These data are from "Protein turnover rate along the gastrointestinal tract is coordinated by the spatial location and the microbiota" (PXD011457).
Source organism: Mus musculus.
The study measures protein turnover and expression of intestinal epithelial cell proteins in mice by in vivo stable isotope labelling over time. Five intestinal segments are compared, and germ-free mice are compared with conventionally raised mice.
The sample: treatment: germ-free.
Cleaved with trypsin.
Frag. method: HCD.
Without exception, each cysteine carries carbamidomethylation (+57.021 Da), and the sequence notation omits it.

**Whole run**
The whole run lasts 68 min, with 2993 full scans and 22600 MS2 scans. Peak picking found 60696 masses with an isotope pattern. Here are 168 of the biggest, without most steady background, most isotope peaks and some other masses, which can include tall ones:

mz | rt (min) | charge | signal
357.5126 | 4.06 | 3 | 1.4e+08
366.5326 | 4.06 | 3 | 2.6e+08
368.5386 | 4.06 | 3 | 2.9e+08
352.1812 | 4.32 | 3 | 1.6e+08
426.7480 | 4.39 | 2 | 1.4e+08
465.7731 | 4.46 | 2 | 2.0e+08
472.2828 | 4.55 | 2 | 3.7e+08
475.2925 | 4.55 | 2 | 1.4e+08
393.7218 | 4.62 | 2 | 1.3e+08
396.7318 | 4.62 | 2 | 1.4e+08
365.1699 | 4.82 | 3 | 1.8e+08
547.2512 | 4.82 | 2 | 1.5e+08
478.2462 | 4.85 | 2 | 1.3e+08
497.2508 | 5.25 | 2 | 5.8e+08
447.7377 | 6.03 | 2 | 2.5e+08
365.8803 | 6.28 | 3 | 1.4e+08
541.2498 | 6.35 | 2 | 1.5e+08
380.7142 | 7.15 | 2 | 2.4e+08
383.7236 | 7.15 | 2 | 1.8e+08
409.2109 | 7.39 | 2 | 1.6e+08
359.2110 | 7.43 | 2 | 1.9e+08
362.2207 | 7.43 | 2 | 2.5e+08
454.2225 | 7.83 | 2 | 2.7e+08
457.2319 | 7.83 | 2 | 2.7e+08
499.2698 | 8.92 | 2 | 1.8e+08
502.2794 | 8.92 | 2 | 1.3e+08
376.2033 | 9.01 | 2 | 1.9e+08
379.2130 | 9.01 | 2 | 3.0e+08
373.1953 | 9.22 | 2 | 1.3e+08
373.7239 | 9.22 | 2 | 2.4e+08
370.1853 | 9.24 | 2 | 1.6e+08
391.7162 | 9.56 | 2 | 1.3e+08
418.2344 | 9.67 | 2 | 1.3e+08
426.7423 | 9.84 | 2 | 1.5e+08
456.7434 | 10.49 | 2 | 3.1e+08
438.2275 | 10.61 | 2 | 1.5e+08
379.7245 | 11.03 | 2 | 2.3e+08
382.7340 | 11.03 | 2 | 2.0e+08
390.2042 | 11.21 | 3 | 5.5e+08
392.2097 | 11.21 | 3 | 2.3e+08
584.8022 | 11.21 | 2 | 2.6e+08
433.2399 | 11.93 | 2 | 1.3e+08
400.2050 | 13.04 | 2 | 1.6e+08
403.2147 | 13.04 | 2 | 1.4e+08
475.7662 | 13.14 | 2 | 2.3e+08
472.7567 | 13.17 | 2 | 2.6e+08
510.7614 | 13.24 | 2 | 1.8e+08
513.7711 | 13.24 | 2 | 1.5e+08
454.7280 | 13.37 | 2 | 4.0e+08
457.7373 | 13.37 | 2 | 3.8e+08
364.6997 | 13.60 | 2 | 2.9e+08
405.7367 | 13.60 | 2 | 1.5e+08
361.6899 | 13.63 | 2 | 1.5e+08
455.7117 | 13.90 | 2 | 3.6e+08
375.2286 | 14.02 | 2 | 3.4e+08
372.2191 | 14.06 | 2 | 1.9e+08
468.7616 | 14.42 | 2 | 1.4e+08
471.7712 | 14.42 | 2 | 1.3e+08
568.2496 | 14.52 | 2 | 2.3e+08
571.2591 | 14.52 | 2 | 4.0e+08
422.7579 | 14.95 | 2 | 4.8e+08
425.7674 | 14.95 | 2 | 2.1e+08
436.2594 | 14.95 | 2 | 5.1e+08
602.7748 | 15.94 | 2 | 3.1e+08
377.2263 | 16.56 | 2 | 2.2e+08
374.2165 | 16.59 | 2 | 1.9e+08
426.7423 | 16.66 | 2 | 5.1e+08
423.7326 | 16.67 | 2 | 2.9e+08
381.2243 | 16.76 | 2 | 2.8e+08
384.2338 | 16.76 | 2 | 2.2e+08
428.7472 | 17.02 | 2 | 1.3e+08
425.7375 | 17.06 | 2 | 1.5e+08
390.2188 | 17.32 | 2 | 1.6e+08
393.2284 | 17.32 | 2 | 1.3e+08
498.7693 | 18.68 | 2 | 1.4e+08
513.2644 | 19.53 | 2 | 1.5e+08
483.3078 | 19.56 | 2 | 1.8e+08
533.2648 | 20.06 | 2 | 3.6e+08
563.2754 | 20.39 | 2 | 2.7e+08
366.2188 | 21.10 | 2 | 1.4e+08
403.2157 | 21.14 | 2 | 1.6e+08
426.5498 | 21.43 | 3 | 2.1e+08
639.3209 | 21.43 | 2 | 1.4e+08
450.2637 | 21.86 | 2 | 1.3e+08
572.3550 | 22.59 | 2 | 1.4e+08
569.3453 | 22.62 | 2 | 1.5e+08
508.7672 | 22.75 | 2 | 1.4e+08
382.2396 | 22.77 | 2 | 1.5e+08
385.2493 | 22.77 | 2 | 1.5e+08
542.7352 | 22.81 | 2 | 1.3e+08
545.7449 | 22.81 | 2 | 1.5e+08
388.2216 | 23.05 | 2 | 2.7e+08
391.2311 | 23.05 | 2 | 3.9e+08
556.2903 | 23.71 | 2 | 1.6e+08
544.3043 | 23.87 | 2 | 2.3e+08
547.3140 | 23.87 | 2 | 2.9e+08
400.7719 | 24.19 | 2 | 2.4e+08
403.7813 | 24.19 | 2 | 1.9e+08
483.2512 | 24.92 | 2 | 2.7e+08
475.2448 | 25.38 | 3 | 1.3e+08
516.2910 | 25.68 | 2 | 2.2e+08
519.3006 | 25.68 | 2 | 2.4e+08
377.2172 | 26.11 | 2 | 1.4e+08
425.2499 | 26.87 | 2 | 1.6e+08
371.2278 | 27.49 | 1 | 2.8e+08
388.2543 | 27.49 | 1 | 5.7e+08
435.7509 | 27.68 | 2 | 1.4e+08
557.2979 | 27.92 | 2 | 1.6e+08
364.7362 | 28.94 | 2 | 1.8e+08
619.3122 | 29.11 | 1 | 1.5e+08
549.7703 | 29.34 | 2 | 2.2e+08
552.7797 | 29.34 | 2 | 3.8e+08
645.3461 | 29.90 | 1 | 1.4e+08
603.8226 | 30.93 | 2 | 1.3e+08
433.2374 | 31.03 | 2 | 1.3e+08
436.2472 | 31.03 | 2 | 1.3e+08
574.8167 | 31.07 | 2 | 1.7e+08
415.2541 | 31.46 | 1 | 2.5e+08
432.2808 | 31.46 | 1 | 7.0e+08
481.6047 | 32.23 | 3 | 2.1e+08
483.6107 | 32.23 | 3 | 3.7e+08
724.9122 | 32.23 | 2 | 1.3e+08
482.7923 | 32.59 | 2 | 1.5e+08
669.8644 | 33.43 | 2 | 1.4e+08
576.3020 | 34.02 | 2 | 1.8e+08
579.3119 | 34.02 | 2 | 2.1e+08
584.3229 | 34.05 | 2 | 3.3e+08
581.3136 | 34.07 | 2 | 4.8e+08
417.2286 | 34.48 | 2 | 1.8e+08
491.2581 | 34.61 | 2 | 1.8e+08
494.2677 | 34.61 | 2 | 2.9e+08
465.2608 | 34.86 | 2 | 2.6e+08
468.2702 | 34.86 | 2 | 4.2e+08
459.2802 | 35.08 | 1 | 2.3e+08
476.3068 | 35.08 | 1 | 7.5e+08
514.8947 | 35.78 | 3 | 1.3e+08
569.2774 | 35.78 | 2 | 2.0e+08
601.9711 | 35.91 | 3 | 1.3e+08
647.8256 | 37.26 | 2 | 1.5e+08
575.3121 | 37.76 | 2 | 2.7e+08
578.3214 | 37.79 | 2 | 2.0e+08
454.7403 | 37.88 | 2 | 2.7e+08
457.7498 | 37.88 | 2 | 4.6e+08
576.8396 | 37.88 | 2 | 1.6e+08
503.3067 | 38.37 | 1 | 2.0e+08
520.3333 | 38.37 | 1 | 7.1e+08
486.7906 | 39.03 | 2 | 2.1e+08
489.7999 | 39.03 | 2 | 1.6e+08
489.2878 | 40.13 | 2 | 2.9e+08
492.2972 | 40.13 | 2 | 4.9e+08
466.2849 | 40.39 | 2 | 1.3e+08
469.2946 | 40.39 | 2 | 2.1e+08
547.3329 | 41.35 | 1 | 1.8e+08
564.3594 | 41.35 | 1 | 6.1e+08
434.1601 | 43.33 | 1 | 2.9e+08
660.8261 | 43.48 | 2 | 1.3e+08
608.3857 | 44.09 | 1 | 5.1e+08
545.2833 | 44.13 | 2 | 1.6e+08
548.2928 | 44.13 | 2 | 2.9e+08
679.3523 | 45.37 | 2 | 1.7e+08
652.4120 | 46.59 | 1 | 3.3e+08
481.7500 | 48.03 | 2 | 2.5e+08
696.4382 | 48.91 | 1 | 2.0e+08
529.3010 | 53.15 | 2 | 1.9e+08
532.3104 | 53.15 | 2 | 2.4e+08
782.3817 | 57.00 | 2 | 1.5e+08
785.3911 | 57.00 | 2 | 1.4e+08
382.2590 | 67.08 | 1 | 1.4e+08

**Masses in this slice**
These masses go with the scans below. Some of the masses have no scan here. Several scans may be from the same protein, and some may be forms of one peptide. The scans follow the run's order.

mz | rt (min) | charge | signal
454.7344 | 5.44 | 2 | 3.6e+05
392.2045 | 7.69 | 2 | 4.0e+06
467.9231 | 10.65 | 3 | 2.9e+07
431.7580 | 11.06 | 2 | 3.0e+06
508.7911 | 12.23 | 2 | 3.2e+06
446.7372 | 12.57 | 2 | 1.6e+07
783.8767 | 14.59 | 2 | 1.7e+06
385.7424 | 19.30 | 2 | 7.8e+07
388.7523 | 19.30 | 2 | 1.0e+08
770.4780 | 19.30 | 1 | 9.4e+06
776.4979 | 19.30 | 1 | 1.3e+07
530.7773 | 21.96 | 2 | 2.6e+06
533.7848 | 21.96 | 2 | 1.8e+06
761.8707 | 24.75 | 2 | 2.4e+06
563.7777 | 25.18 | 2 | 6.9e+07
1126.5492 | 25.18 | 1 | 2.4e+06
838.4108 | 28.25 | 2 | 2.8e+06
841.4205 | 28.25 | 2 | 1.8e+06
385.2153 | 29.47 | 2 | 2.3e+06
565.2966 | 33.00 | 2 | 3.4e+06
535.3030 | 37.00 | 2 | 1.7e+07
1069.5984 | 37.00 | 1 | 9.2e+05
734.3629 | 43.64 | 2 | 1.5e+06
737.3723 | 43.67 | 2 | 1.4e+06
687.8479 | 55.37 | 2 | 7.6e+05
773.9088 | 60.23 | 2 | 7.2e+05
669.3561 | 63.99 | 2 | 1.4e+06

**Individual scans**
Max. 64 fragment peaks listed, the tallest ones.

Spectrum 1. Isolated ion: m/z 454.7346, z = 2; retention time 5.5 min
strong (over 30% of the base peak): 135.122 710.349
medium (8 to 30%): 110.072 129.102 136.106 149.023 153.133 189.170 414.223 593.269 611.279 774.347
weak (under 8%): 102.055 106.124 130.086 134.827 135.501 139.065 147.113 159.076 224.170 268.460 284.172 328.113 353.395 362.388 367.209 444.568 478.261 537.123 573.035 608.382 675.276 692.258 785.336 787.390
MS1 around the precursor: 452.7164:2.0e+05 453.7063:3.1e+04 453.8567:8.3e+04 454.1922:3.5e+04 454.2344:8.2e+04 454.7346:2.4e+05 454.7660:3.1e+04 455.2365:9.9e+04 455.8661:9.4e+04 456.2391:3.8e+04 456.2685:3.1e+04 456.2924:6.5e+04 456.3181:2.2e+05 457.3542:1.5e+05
Marked peaks:
153.133 → y1 +K(+6.02)
284.172 → y2 +M
675.276 → y5 +EDM(+15.99)
774.347 → y6 +V
478.261 → b4
135.122 → y1-H2O
136.106 → y1-NH3
367.209 → y3-CH4SO
611.279 → y5-CH4SO
710.349 → y6-CH4SO
102.055 → imm. E
Sequences that fit: {"K(+6.02)VEDM(+15.99)MK(+6.02)": "good"}
Source protein: Elongation factor 2 (Eef2, P58252)

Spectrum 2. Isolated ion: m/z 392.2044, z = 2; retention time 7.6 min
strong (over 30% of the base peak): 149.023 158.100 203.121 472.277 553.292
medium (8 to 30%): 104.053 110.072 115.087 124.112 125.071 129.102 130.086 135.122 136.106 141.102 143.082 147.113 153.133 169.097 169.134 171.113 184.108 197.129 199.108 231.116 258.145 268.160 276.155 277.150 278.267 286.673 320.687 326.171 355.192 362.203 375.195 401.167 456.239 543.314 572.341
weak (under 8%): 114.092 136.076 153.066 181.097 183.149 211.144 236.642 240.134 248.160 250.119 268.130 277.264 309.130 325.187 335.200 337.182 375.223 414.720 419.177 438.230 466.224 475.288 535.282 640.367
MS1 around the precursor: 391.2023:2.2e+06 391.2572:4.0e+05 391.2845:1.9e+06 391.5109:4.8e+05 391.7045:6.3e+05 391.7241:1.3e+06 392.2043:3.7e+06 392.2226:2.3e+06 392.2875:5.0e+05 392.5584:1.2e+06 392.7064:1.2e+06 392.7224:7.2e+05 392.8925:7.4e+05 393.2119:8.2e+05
Marked peaks:
153.133 → y1 +K(+6.02)
268.160 → y2 +D
355.192 → y3 +S
456.239 → y4 +T
553.292 → y5 +P
277.150 → y5++
231.116 → b2 +MV
135.122 → y1-H2O
136.106 → y1-NH3
337.182 → y3-H2O
438.230 → y4-H2O
535.282 → y5-H2O
203.121 → a2
401.167 → int(PTSD)
104.053 → imm. M
Sequences that fit: {"MVPTSDK(+6.02)": "firm"}
Source protein: Elongation factor 2 (Eef2, P58252)

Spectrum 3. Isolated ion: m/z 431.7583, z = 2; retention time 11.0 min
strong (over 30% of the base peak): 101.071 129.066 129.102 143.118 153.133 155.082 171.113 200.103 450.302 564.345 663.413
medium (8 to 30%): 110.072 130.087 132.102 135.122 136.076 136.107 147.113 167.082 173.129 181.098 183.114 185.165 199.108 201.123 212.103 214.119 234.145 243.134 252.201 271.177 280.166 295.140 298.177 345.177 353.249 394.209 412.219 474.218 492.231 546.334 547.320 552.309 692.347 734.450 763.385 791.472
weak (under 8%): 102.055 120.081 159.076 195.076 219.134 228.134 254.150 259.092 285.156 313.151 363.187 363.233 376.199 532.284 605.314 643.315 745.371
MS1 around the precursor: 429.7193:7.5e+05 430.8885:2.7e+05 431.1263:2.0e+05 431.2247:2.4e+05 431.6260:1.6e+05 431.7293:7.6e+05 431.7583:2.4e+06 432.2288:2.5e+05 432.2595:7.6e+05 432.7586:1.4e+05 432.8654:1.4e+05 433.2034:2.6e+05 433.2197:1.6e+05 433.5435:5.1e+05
Marked peaks:
153.133 → y1 +K(+6.02)
252.201 → y2 +V
353.249 → y3 +T
450.302 → y4 +P
564.345 → y5 +N
663.413 → y6 +V
734.450 → y7 +A
791.472 → y8 +G
129.066 → b2 +AG
200.103 → b3 +A
135.122 → y1-H2O
136.107 → y1-NH3
546.334 → y5-H2O
547.320 → y5-NH3
101.071 → a2
228.134 → int(GAV)
280.166 → int(PTV-H2O)
285.156 → int(AVN)
295.140 → int(NPT-H2O)
298.177 → int(PTV)
313.151 → int(NPT)
412.219 → int(VNPT)
Sequences that fit: {"AGAVNPTVK(+6.02)": "firm"}
Source protein: Dipeptidyl peptidase 4 (Dpp4, P28843)

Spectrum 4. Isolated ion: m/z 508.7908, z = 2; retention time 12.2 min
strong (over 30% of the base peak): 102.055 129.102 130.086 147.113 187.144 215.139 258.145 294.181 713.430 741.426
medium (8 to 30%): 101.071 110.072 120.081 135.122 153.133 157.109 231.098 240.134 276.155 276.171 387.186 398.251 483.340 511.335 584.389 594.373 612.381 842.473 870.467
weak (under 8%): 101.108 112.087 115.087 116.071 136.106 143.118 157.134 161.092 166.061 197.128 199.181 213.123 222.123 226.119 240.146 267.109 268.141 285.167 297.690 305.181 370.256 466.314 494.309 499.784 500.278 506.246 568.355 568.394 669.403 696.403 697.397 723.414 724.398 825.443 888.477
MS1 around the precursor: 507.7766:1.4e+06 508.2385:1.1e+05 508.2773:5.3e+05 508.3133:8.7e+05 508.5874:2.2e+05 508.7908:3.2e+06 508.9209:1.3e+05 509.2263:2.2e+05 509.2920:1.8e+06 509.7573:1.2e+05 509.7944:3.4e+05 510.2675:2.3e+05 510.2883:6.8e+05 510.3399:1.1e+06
Marked peaks:
147.113 → y1 +K
276.155 → y2 +E
506.246 → y4 +TE
285.167 → b2 +RQ
398.251 → b3 +L
511.335 → b4 +I
612.381 → b5 +T
741.426 → b6 +E
870.467 → b7 +E
129.102 → y1-H2O
130.086 → y1-NH3
258.145 → y2-H2O
387.186 → y3-H2O
268.141 → b2-NH3
494.309 → b4-NH3
594.373 → b5-H2O
297.690 → b5-H2O++
723.414 → b6-H2O
724.398 → b6-NH3
370.256 → a3
483.340 → a4
584.389 → a5
713.430 → a6
842.473 → a7
499.784 → prec-H2O++
500.278 → prec-NH3++
187.144 → int(IT-CO)
197.128 → int(IT-H2O)
215.139 → int(IT)
231.098 → int(TE)
101.071 → imm. Q
101.108 → imm. K
102.055 → imm. E
112.087 → imm. R-NH3
Sequences that fit: {"RQLITEEK": "firm"}
Source protein: Dipeptidyl peptidase 4 (Dpp4, P28843)

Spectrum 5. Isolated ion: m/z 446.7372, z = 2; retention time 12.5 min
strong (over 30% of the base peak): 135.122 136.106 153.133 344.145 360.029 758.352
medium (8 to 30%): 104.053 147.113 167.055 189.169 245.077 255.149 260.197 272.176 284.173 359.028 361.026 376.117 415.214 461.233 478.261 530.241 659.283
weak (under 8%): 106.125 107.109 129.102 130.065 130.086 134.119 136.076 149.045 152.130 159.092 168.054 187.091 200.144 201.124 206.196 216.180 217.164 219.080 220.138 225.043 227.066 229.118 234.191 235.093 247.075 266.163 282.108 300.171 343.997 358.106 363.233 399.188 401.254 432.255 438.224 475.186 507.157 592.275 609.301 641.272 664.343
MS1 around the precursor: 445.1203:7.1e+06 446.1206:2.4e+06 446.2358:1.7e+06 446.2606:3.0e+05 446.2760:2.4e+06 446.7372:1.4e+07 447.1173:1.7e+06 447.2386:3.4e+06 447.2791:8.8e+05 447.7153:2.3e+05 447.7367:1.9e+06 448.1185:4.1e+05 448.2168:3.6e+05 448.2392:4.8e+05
Compared with scan 1, this peptide measures about 15.99 Da lighter. Shared peaks include that scan's b4, y1 and y2. Shifted by that mass: scan 1's y5 to 659.283, y6 to 758.352.
Marked peaks:
153.133 → y1 +K(+6.02)
284.173 → y2 +M
415.214 → y3 +M
530.241 → y4 +D
659.283 → y5 +E
758.352 → y6 +V
234.191 → b2 +K(+6.02)V
363.233 → b3 +E
478.261 → b4 +D
609.301 → b5 +M
135.122 → y1-H2O
136.106 → y1-NH3
266.163 → y2-H2O
641.272 → y5-H2O
216.180 → b2-H2O
217.164 → b2-NH3
461.233 → b4-NH3
592.275 → b5-NH3
206.196 → a2
438.224 → prec-NH3++
344.145 → int(VED)
358.106 → int(EDM-H2O)
376.117 → int(EDM)
475.186 → int(VEDM)
507.157 → int(EDMM)
104.053 → imm. M
Sequences that fit: {"K(+6.02)VEDMMK(+6.02)": "firm"}
Source protein: Elongation factor 2 (Eef2, P58252)

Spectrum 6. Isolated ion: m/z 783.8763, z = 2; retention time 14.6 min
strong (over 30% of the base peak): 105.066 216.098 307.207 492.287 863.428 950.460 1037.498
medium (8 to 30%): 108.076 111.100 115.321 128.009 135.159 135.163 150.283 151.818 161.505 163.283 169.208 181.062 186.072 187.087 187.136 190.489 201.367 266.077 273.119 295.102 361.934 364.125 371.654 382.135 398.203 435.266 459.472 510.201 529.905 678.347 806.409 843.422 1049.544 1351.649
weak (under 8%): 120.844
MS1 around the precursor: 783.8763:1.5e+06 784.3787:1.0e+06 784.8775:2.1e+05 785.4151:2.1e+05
Marked peaks:
307.207 → y3 +GPK(+6.02)
435.266 → y4 +Q
492.287 → y5 +G
678.347 → y7 +GE
806.409 → y9 +GA
863.428 → y10 +G
950.460 → y11 +S
1037.498 → y12 +S
1351.649 → y16
216.098 → b2 +SQ
273.119 → b3 +G
Sequences that fit: {"SQGSGLSSGGAGEGQGPK(+6.02)": "firm"}
Source protein: Bifunctional glutamate/proline--tRNA ligase (Eprs1, Q8CGC7)

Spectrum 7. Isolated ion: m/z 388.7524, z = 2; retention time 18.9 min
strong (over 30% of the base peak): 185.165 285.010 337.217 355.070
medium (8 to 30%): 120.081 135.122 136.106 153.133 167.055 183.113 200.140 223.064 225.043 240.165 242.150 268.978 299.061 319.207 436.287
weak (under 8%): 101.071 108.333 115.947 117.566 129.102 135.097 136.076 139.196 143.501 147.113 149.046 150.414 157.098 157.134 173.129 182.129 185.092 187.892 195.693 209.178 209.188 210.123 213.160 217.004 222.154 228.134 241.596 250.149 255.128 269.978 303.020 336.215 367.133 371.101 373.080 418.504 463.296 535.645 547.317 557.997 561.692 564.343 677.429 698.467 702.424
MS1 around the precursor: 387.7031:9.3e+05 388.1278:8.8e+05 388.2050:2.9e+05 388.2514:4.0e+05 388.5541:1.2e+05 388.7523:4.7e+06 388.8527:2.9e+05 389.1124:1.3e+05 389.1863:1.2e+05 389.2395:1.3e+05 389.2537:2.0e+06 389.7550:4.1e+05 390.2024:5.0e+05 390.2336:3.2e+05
Marked peaks:
153.133 → y1 +K(+6.02)
240.165 → y2 +S
337.217 → y3 +P
436.287 → y4 +V
564.343 → y5 +Q
677.429 → y6 +I
213.160 → b2 +VI
135.122 → y1-H2O
136.106 → y1-NH3
222.154 → y2-H2O
319.207 → y3-H2O
547.317 → y5-NH3
185.165 → a2
101.071 → imm. Q
Sequences that fit: {"VIQVPSK(+6.02)": "firm"}
Source protein: Methanethiol oxidase (Selenbp1, P17563) (or a close relative)

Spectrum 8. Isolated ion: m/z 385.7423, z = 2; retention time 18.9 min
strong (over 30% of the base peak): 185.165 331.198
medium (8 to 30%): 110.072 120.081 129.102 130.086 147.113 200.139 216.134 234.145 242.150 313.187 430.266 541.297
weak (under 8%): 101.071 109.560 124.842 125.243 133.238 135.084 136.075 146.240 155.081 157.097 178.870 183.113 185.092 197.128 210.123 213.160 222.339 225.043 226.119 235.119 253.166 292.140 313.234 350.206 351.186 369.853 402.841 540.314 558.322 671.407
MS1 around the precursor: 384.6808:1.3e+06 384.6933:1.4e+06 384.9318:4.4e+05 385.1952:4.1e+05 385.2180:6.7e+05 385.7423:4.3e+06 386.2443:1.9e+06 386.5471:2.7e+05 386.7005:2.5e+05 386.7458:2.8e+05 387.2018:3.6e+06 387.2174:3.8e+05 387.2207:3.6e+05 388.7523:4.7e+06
Against scan 7, this peptide measures about 6.02 Da lighter. Recurring here: scan 7's b2. Shifted by that mass: that scan's y1 to 147.113, y2 to 234.145, y3 to 331.198, y4 to 430.266, y5 to 558.322.
Marked peaks:
147.113 → y1 +K
234.145 → y2 +S
331.198 → y3 +P
430.266 → y4 +V
558.322 → y5 +Q
671.407 → y6 +I
213.160 → b2 +VI
129.102 → y1-H2O
130.086 → y1-NH3
216.134 → y2-H2O
313.187 → y3-H2O
540.314 → y5-H2O
541.297 → y5-NH3
185.165 → a2
157.097 → int(PS-CO)
185.092 → int(PS)
197.128 → int(VP)
242.150 → int(IQ)
101.071 → imm. Q
Sequences that fit: {"VIQVPSK": "firm"}
Source protein: Methanethiol oxidase (Selenbp1, P17563) (or a close relative)

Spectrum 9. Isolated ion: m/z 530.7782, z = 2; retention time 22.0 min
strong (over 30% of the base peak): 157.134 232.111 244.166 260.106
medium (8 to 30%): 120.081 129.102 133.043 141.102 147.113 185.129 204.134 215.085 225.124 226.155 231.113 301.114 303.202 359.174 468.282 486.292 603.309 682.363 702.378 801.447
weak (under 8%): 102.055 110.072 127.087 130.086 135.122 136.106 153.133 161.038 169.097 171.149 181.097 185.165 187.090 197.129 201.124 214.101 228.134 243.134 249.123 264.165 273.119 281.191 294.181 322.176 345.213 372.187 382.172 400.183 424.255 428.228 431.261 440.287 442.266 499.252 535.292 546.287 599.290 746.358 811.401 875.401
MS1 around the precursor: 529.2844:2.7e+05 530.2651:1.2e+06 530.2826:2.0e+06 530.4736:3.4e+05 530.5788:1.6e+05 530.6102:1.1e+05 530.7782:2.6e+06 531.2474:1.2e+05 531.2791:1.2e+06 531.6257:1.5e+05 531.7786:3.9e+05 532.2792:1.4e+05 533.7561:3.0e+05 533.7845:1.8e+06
Marked peaks:
147.113 → y1 +K
204.134 → y2 +G
303.202 → y3 +V
431.261 → y5 +GA
546.287 → y6 +D
603.309 → y7 +G
702.378 → y8 +V
801.447 → y9 +V
260.106 → b2 +CV
359.174 → b3 +V
129.102 → y1-H2O
130.086 → y1-NH3
133.043 → a1
232.111 → a2
228.134 → int(GAV)
301.114 → int(GDGA)
Sequences that fit: {"CVVVGDGAVGK": "firm"}
Source protein: Ras-related C3 botulinum toxin substrate 1 (Rac1, P63001) (or a close relative)

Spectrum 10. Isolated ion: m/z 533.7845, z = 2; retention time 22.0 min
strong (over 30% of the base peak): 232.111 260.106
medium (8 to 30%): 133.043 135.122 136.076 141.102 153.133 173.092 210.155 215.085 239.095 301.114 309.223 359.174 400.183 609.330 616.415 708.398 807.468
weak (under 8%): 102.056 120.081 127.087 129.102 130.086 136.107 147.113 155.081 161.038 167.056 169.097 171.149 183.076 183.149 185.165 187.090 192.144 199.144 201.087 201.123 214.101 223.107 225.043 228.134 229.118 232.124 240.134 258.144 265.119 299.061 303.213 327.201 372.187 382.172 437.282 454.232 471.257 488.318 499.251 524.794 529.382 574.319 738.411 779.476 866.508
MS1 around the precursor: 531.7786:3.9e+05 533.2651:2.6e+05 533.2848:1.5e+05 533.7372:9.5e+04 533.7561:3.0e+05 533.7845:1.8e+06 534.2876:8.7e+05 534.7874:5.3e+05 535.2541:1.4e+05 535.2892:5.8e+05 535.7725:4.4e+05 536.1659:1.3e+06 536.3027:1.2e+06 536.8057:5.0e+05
Against scan 9, the neutral mass is about 6.01 Da heavier. Shared peaks include that scan's b2 and b3. Shifted by that mass: that scan's y3 to 309.223, y5 to 437.282, y7 to 609.330, y8 to 708.398, y9 to 807.468.
Marked peaks:
153.133 → y1 +K(+6.02)
210.155 → y2 +G
309.223 → y3 +V
437.282 → y5 +GA
609.330 → y7 +GD
708.398 → y8 +V
807.468 → y9 +V
260.106 → b2 +CV
359.174 → b3 +V
135.122 → y1-H2O
136.107 → y1-NH3
192.144 → y2-H2O
133.043 → a1
232.111 → a2
171.149 → int(VV-CO)
199.144 → int(VV)
228.134 → int(GAV)
301.114 → int(GDGA)
Sequences that fit: {"CVVVGDGAVGK(+6.02)": "firm"}
Source protein: Ras-related C3 botulinum toxin substrate 1 (Rac1, P63001) (or a close relative)

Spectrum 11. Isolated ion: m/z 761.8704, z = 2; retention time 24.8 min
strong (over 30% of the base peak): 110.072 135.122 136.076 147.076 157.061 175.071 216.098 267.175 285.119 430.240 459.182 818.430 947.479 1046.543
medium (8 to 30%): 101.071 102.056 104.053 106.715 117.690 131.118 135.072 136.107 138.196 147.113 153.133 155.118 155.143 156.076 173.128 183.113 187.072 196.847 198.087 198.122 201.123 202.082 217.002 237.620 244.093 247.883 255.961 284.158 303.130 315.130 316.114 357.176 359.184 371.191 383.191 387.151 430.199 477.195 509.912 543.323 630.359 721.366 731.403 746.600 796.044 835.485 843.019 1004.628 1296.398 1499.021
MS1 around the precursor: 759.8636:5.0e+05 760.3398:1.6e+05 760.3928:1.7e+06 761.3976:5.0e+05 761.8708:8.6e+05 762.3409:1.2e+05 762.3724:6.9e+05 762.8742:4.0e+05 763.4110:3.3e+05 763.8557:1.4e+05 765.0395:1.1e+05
Marked peaks:
153.133 → y1 +K(+6.02)
267.175 → y2 +N
430.240 → y3 +Y
543.323 → y4 +L
630.359 → y5 +S
731.403 → y6 +T
818.430 → y7 +S
947.479 → y8 +E
1046.543 → y9 +V
175.071 → b2 +SS
477.195 → b5 +SNT
135.122 → y1-H2O
136.107 → y1-NH3
157.061 → b2-H2O
244.093 → b3-H2O
459.182 → b5-H2O
147.076 → a2
173.128 → int(TV-CO)
183.113 → int(TV-H2O)
198.087 → int(NT-H2O)
201.123 → int(TV)
202.082 → int(SN)
216.098 → int(NT)
285.119 → int(SNT-H2O)
303.130 → int(SNT)
102.056 → imm. E
136.076 → imm. Y
Sequences that fit: {"SSSNTVESTSLYNK(+6.02)": "firm"}
Source protein: Bifunctional glutamate/proline--tRNA ligase (Eprs1, Q8CGC7)

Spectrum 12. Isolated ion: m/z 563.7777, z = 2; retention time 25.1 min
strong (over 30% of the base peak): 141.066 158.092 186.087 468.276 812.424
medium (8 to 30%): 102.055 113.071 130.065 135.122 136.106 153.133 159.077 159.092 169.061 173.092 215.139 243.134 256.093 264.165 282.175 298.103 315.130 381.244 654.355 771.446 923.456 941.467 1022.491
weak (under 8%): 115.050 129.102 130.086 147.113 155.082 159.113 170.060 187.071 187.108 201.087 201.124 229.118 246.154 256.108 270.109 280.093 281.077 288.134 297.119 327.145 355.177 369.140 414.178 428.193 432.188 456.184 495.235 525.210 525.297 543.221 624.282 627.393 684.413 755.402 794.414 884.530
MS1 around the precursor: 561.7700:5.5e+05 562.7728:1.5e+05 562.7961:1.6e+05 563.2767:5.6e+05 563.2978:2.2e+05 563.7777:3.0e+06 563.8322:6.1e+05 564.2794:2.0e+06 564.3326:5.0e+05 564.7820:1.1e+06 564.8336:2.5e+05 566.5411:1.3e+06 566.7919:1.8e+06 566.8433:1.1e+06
Marked peaks:
153.133 → y1 +K(+6.02)
282.175 → y2 +E
381.244 → y3 +V
468.276 → y4 +S
654.355 → y5 +W
755.402 → y6 +T
812.424 → y7 +G
941.467 → y8 +E
186.087 → b2 +NA
315.130 → b3 +E
135.122 → y1-H2O
136.106 → y1-NH3
264.165 → y2-H2O
794.414 → y7-H2O
923.456 → y8-H2O
169.061 → b2-NH3
297.119 → b3-H2O
298.103 → b3-NH3
158.092 → a2
141.066 → int(GT-H2O)
159.077 → int(GT)
159.113 → int(SV-CO)
173.092 → int(AE-CO)
187.071 → int(EG)
187.108 → int(SV)
201.087 → int(AE)
201.124 → int(VE-CO)
229.118 → int(VE)
288.134 → int(TW)
432.188 → int(GTWS)
102.055 → imm. E
159.092 → imm. W
Sequences that fit: {"NAEGTWSVEK(+6.02)": "firm"}
Source protein: Methanethiol oxidase (Selenbp1, P17563)

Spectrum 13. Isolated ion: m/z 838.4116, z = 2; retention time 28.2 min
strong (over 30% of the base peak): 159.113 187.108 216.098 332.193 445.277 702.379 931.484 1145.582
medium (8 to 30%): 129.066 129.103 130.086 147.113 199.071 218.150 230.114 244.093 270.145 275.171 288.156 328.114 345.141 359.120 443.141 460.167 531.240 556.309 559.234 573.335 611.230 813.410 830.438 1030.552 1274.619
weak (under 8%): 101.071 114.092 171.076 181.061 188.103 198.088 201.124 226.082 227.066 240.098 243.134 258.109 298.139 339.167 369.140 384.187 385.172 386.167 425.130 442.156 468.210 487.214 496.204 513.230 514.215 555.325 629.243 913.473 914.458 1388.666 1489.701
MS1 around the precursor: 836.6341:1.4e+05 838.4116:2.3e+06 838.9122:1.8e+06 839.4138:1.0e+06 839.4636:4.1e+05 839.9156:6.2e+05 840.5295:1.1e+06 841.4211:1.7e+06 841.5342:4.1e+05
Marked peaks:
147.113 → y1 +K
218.150 → y2 +A
275.171 → y3 +G
332.193 → y4 +G
445.277 → y5 +L
573.335 → y6 +Q
702.379 → y7 +E
830.438 → y8 +Q
931.484 → y9 +T
1030.552 → y10 +V
1145.582 → y11 +D
1274.619 → y12 +E
1388.666 → y13 +N
1489.701 → y14 +T
187.108 → b2 +SV
288.156 → b3 +T
531.240 → b5 +NE
129.103 → y1-H2O
130.086 → y1-NH3
201.124 → y2-NH3
556.309 → y6-NH3
813.410 → y8-NH3
913.473 → y9-H2O
914.458 → y9-NH3
270.145 → b3-H2O
384.187 → b4-H2O
385.172 → b4-NH3
513.230 → b5-H2O
514.215 → b5-NH3
629.243 → b6-NH3
159.113 → a2
129.066 → int(GA)
188.103 → int(TN-CO)
198.088 → int(TN-H2O)
216.098 → int(TN)
226.082 → int(NE-H2O)
230.114 → int(TQ)
240.098 → int(QE-H2O)
244.093 → int(NE)
258.109 → int(QE)
345.141 → int(TNE)
359.120 → int(NED)
386.167 → int(QEQ)
460.167 → int(TNED)
487.214 → int(TQEQ)
101.071 → imm. Q
Sequences that fit: {"SVTNEDVTQEQLGGAK": "firm"}
Source protein: Propionyl-CoA carboxylase beta chain, mitochondrial (Pccb, Q99MN9)

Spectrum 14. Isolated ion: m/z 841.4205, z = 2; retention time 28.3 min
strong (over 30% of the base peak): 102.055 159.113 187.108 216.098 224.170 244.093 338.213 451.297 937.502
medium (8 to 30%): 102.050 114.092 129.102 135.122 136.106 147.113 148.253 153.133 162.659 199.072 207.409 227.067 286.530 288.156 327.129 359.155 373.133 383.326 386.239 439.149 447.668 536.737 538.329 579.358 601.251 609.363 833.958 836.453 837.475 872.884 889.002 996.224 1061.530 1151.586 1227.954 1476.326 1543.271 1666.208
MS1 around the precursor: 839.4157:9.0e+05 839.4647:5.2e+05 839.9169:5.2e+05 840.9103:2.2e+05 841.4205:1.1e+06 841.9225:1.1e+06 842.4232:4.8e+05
Against scan 13, this peptide measures about 6.02 Da heavier. Shared peaks include that scan's b2 and b3. Moved by the same mass: that scan's y1 to 153.133, y2 to 224.170, y4 to 338.213, y5 to 451.297, y6 to 579.358.
Marked peaks:
153.133 → y1 +K(+6.02)
224.170 → y2 +A
338.213 → y4 +GG
451.297 → y5 +L
579.358 → y6 +Q
836.453 → y8 +QE
937.502 → y9 +T
187.108 → b2 +SV
288.156 → b3 +T
135.122 → y1-H2O
136.106 → y1-NH3
159.113 → a2
216.098 → int(TN)
244.093 → int(NE)
359.155 → int(TQE)
102.055 → imm. E
Sequences that fit: {"SVTNEDVTQEQLGGAK(+6.02)": "firm"}
Source protein: Propionyl-CoA carboxylase beta chain, mitochondrial (Pccb, Q99MN9)

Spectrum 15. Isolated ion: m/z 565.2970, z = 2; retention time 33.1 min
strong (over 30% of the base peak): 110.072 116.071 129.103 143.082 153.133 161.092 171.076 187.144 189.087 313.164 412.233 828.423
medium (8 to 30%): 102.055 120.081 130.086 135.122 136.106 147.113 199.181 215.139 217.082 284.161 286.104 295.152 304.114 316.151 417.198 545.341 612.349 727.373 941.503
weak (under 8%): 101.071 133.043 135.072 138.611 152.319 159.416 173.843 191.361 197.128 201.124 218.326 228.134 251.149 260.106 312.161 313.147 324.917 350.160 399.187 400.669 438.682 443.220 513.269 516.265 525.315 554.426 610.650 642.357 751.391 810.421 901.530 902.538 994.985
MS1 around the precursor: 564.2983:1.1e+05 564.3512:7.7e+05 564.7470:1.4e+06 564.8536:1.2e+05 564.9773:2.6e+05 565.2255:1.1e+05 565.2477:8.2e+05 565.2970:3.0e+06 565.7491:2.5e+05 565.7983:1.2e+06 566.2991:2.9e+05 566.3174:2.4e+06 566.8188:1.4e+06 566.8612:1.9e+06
Marked peaks:
153.133 → y1 +K(+6.02)
313.164 → y2 +C
412.233 → y3 +V
525.315 → y4 +L
612.349 → y5 +S
727.373 → y6 +D
828.423 → y7 +T
941.503 → y8 +L
189.087 → b2 +ST
135.122 → y1-H2O
136.106 → y1-NH3
295.152 → y2-H2O
513.269 → y9-NH3++
171.076 → b2-H2O
284.161 → b3-H2O
161.092 → a2
187.144 → int(TL-CO)
197.128 → int(TL-H2O)
201.124 → int(SL)
215.139 → int(TL)
217.082 → int(TD)
260.106 → int(VC)
286.104 → int(TDS-H2O)
304.114 → int(TDS)
316.151 → int(DSL)
417.198 → int(LTDS)
133.043 → imm. C(cam)
Sequences that fit: {"STLTDSLVCK(+6.02)": "firm"}
Source protein: Elongation factor 2 (Eef2, P58252)

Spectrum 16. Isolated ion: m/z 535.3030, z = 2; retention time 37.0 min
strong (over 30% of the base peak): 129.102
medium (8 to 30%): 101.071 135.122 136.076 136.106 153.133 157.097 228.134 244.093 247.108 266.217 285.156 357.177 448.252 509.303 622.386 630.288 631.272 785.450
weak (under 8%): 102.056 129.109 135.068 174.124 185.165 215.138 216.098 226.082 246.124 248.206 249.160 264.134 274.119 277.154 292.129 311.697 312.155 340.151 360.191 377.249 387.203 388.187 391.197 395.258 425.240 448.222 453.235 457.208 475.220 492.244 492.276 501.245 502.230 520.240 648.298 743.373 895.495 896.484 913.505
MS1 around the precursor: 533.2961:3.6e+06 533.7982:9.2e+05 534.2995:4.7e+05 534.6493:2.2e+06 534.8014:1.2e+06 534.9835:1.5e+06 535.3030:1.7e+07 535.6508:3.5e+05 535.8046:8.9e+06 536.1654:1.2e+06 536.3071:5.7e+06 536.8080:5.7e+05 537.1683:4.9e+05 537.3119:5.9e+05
Marked peaks:
153.133 → y1 +K(+6.02)
266.217 → y2 +I
395.258 → y3 +E
509.303 → y4 +N
622.386 → y5 +L
311.697 → y5++
785.450 → y6 +Y
913.505 → y7 +Q
157.097 → b2 +GV
285.156 → b3 +Q
448.222 → b4 +Y
135.122 → y1-H2O
136.106 → y1-NH3
248.206 → y2-H2O
377.249 → y3-H2O
492.276 → y4-NH3
895.495 → y7-H2O
896.484 → y7-NH3
448.252 → y7-H2O++
129.102 → a2
216.098 → int(NE-CO)
226.082 → int(NE-H2O)
228.134 → int(VQ)
244.093 → int(NE)
249.160 → int(YL-CO)
264.134 → int(QY-CO)
277.154 → int(YL)
292.129 → int(QY)
357.177 → int(LNE)
391.197 → int(VQY)
520.240 → int(YLNE)
101.071 → imm. Q
102.056 → imm. E
136.076 → imm. Y
Sequences that fit: {"GVQYLNEIK(+6.02)": "firm"}
Source protein: Elongation factor 2 (Eef2, P58252)

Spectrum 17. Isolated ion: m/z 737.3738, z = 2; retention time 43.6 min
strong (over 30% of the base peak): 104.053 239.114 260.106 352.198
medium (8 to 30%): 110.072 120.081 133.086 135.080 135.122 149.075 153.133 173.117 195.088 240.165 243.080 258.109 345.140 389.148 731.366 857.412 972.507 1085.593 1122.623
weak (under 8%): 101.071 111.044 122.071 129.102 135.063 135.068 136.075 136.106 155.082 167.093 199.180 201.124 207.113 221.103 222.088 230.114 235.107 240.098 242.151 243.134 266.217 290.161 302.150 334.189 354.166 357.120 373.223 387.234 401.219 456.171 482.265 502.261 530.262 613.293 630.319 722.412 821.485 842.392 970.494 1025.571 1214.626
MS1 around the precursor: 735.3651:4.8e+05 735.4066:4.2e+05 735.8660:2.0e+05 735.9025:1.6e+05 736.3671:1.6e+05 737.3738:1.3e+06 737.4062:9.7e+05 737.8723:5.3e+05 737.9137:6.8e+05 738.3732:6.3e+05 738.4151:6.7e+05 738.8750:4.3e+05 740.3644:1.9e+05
Marked peaks:
153.133 → y1 +K(+6.02)
240.165 → y2 +S
387.234 → y3 +F
502.261 → y4 +D
630.319 → y5 +Q
731.366 → y6 +T
972.507 → y8 +LQ
1085.593 → y9 +L
1214.626 → y10 +E
260.106 → b2 +MQ
389.148 → b3 +E
135.122 → y1-H2O
136.106 → y1-NH3
613.293 → y5-NH3
842.392 → y7-NH3
243.080 → b2-NH3
345.140 → int(TQD)
101.071 → imm. Q
104.053 → imm. M
120.081 → imm. F
Sequences that fit: {"MQELLQTQDFSK(+6.02)": "firm"}
Source protein: EH domain-containing protein 1 (Ehd1, Q9WVK4)

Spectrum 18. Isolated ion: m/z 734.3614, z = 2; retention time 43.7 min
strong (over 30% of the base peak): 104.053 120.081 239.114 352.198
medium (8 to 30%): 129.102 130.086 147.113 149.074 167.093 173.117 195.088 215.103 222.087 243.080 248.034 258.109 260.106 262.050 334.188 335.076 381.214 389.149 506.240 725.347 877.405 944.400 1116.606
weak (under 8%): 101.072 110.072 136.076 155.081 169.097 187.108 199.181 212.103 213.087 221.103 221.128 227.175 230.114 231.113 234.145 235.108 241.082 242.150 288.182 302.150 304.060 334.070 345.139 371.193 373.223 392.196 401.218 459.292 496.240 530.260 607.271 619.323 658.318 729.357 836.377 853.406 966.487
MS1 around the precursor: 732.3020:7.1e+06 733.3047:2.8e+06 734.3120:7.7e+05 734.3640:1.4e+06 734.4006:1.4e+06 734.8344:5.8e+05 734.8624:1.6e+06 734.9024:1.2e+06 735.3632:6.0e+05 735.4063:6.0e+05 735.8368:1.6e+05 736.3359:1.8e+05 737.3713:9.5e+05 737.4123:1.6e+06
Against scan 17, the neutral mass is about 6.02 Da lighter. Shared peaks include scan 17's b2 and b3. Shifted by that mass: scan 17's y1 to 147.113, y2 to 234.145, y3 to 381.214, y4 to 496.240, y6 to 725.347.
Marked peaks:
147.113 → y1 +K
234.145 → y2 +S
381.214 → y3 +F
496.240 → y4 +D
725.347 → y6 +TQ
853.406 → y7 +Q
966.487 → y8 +L
260.106 → b2 +MQ
389.149 → b3 +E
129.102 → y1-H2O
130.086 → y1-NH3
607.271 → y5-NH3
836.377 → y7-NH3
243.080 → b2-NH3
345.139 → int(TQD)
371.193 → int(QEL)
101.072 → imm. Q
104.053 → imm. M
120.081 → imm. F
Sequences that fit: {"MQELLQTQDFSK": "firm"}
Source protein: EH domain-containing protein 1 (Ehd1, Q9WVK4)
Probably mixed in: VDFTEEEINNMK (2+), giving b2 215.103, y3 392.196, y4 506.240, y5 619.323, y7 877.405

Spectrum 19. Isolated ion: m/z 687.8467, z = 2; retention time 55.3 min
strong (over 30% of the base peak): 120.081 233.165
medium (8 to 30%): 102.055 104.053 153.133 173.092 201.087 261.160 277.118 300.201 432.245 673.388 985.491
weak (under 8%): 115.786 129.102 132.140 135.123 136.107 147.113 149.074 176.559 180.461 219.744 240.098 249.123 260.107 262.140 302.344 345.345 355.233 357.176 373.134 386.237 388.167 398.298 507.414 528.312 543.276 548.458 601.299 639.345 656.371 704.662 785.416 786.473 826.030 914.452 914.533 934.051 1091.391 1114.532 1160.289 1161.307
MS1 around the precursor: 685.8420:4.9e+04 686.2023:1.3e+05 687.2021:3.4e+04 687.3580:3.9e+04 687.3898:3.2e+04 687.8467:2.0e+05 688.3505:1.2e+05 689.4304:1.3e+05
Marked peaks:
153.133 → y1 +K(+6.02)
300.201 → y2 +F
528.312 → y4 +DL
656.371 → y5 +Q
785.416 → y6 +E
914.452 → y7 +E
985.491 → y8 +A
1114.532 → y9 +E
261.160 → b2 +LF
135.123 → y1-H2O
136.107 → y1-NH3
639.345 → y5-NH3
233.165 → a2
173.092 → int(EA-CO)
201.087 → int(EA)
249.123 → int(FE-CO)
277.118 → int(FE)
357.176 → int(QDL)
373.134 → int(EQD)
102.055 → imm. E
120.081 → imm. F
Sequences that fit: {"LFEAEEQDLFK(+6.02)": "firm"}
Source protein: EH domain-containing protein 1 (Ehd1, Q9WVK4)

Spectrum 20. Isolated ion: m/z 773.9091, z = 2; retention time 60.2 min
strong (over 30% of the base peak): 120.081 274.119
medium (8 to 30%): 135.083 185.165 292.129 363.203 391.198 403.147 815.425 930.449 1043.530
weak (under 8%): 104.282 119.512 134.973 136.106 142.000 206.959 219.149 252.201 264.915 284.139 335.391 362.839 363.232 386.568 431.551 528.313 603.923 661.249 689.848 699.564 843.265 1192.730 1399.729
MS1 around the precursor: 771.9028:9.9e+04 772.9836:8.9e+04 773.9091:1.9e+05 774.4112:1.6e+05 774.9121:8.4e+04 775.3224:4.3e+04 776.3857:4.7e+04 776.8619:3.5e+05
Marked peaks:
252.201 → y2 +VK(+6.02)
528.313 → y4 +FE
815.425 → y7 +GET
930.449 → y8 +D
1043.530 → y9 +L
292.129 → b3 +GSF
391.198 → b4 +V
136.106 → y1-NH3
363.232 → y3-H2O
274.119 → b3-H2O
363.203 → a4
403.147 → int(DGET)
120.081 → imm. F
Sequences that fit: {"GSFVLLDGETFEVK(+6.02)": "firm"}
Source protein: Methanethiol oxidase (Selenbp1, P17563) (or a close relative)

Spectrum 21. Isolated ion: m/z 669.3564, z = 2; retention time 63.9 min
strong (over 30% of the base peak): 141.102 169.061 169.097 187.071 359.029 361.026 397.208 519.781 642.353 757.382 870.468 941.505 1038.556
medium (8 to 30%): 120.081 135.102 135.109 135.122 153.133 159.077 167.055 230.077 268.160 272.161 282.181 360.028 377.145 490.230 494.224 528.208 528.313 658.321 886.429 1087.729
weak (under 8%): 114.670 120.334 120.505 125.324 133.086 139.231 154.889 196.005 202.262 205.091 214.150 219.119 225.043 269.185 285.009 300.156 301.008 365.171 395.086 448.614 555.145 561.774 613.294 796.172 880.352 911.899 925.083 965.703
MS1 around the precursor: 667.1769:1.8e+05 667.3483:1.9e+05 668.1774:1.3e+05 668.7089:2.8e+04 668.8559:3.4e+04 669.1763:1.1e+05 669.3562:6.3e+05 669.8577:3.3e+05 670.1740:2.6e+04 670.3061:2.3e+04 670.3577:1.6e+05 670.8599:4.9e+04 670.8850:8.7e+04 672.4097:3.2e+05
Marked peaks:
153.133 → y1 +K(+6.02)
268.160 → y2 +D
528.313 → y4 +FL
642.353 → y5 +N
757.382 → y6 +D
870.468 → y7 +L
941.505 → y8 +A
1038.556 → y9 +P
519.781 → y9++
187.071 → b2 +EG
300.156 → b3 +I
397.208 → b4 +P
135.122 → y1-H2O
169.061 → b2-H2O
159.077 → a2
272.161 → a3
141.102 → int(PA-CO)
169.097 → int(PA)
230.077 → int(DN)
282.181 → int(IPA)
377.145 → int(DNF)
490.230 → int(LDNF)
658.321 → int(PALDNF)
120.081 → imm. F
Sequences that fit: {"EGIPALDNFLDK(+6.02)": "firm"}
Source protein: Elongation factor 2 (Eef2, P58252)

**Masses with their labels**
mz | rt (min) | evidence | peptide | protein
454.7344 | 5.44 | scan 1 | K(+6.02)VEDM(+15.99)MK(+6.02) | Eef2
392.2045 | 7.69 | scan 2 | MVPTSDK(+6.02) | Eef2
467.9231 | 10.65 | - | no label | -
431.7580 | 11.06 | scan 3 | AGAVNPTVK(+6.02) | Dpp4
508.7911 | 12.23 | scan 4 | RQLITEEK | Dpp4
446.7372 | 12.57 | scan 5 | K(+6.02)VEDMMK(+6.02) | Eef2
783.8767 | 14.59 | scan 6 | SQGSGLSSGGAGEGQGPK(+6.02) | Eprs1
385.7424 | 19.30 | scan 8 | VIQVPSK | Selenbp1 (or a close relative)
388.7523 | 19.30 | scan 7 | VIQVPSK(+6.02) | Selenbp1 (or a close relative)
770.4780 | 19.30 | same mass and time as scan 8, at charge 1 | VIQVPSK | Selenbp1 (or a close relative)
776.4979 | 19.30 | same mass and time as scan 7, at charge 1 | VIQVPSK(+6.02) | Selenbp1 (or a close relative)
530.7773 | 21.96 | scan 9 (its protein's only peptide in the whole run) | CVVVGDGAVGK | Rac1 (or a close relative) (rests on one peptide)
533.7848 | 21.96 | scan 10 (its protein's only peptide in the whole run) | CVVVGDGAVGK(+6.02) | Rac1 (or a close relative) (rests on one peptide)
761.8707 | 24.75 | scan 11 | SSSNTVESTSLYNK(+6.02) | Eprs1
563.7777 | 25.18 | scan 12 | NAEGTWSVEK(+6.02) | Selenbp1
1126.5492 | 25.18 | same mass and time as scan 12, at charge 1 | NAEGTWSVEK(+6.02) | Selenbp1
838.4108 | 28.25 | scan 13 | SVTNEDVTQEQLGGAK | Pccb
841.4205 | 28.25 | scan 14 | SVTNEDVTQEQLGGAK(+6.02) | Pccb
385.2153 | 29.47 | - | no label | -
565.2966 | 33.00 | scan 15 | STLTDSLVCK(+6.02) | Eef2
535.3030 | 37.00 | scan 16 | GVQYLNEIK(+6.02) | Eef2
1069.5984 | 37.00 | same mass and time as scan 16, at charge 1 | GVQYLNEIK(+6.02) | Eef2
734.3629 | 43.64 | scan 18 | MQELLQTQDFSK | Ehd1
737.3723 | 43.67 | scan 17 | MQELLQTQDFSK(+6.02) | Ehd1
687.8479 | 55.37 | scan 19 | LFEAEEQDLFK(+6.02) | Ehd1
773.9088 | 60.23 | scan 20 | GSFVLLDGETFEVK(+6.02) | Selenbp1 (or a close relative)
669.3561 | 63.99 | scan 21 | EGIPALDNFLDK(+6.02) | Eef2

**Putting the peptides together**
- Scans 1, 2, 5, 15, 16 and 21: 5 peptides of Elongation factor 2 (Eef2, P58252). These scans cover residues 33-42, 252-258, 401-407, 668-676 and 846-857 of its 858 residues.
- Scans 3 and 4: 2 peptides of Dipeptidyl peptidase 4 (Dpp4, P28843). These scans cover residues 134-141 and 253-261 of its 760 residues.
- Scans 6 and 11: 2 peptides of Bifunctional glutamate/proline--tRNA ligase (Eprs1, Q8CGC7). These scans cover residues 816-829 and 992-1009 of its 1512 residues.
- Scans 7, 8, 12 and 20: 3 peptides of Methanethiol oxidase (Selenbp1, P17563). These scans cover residues 161-174 and 280-296 of its 472 residues. 2 of the peptides could also come from a close relative.
- Scans 17, 18 and 19: 2 peptides of EH domain-containing protein 1 (Ehd1, Q9WVK4). These scans cover residues 270-280 and 359-370 of its 534 residues.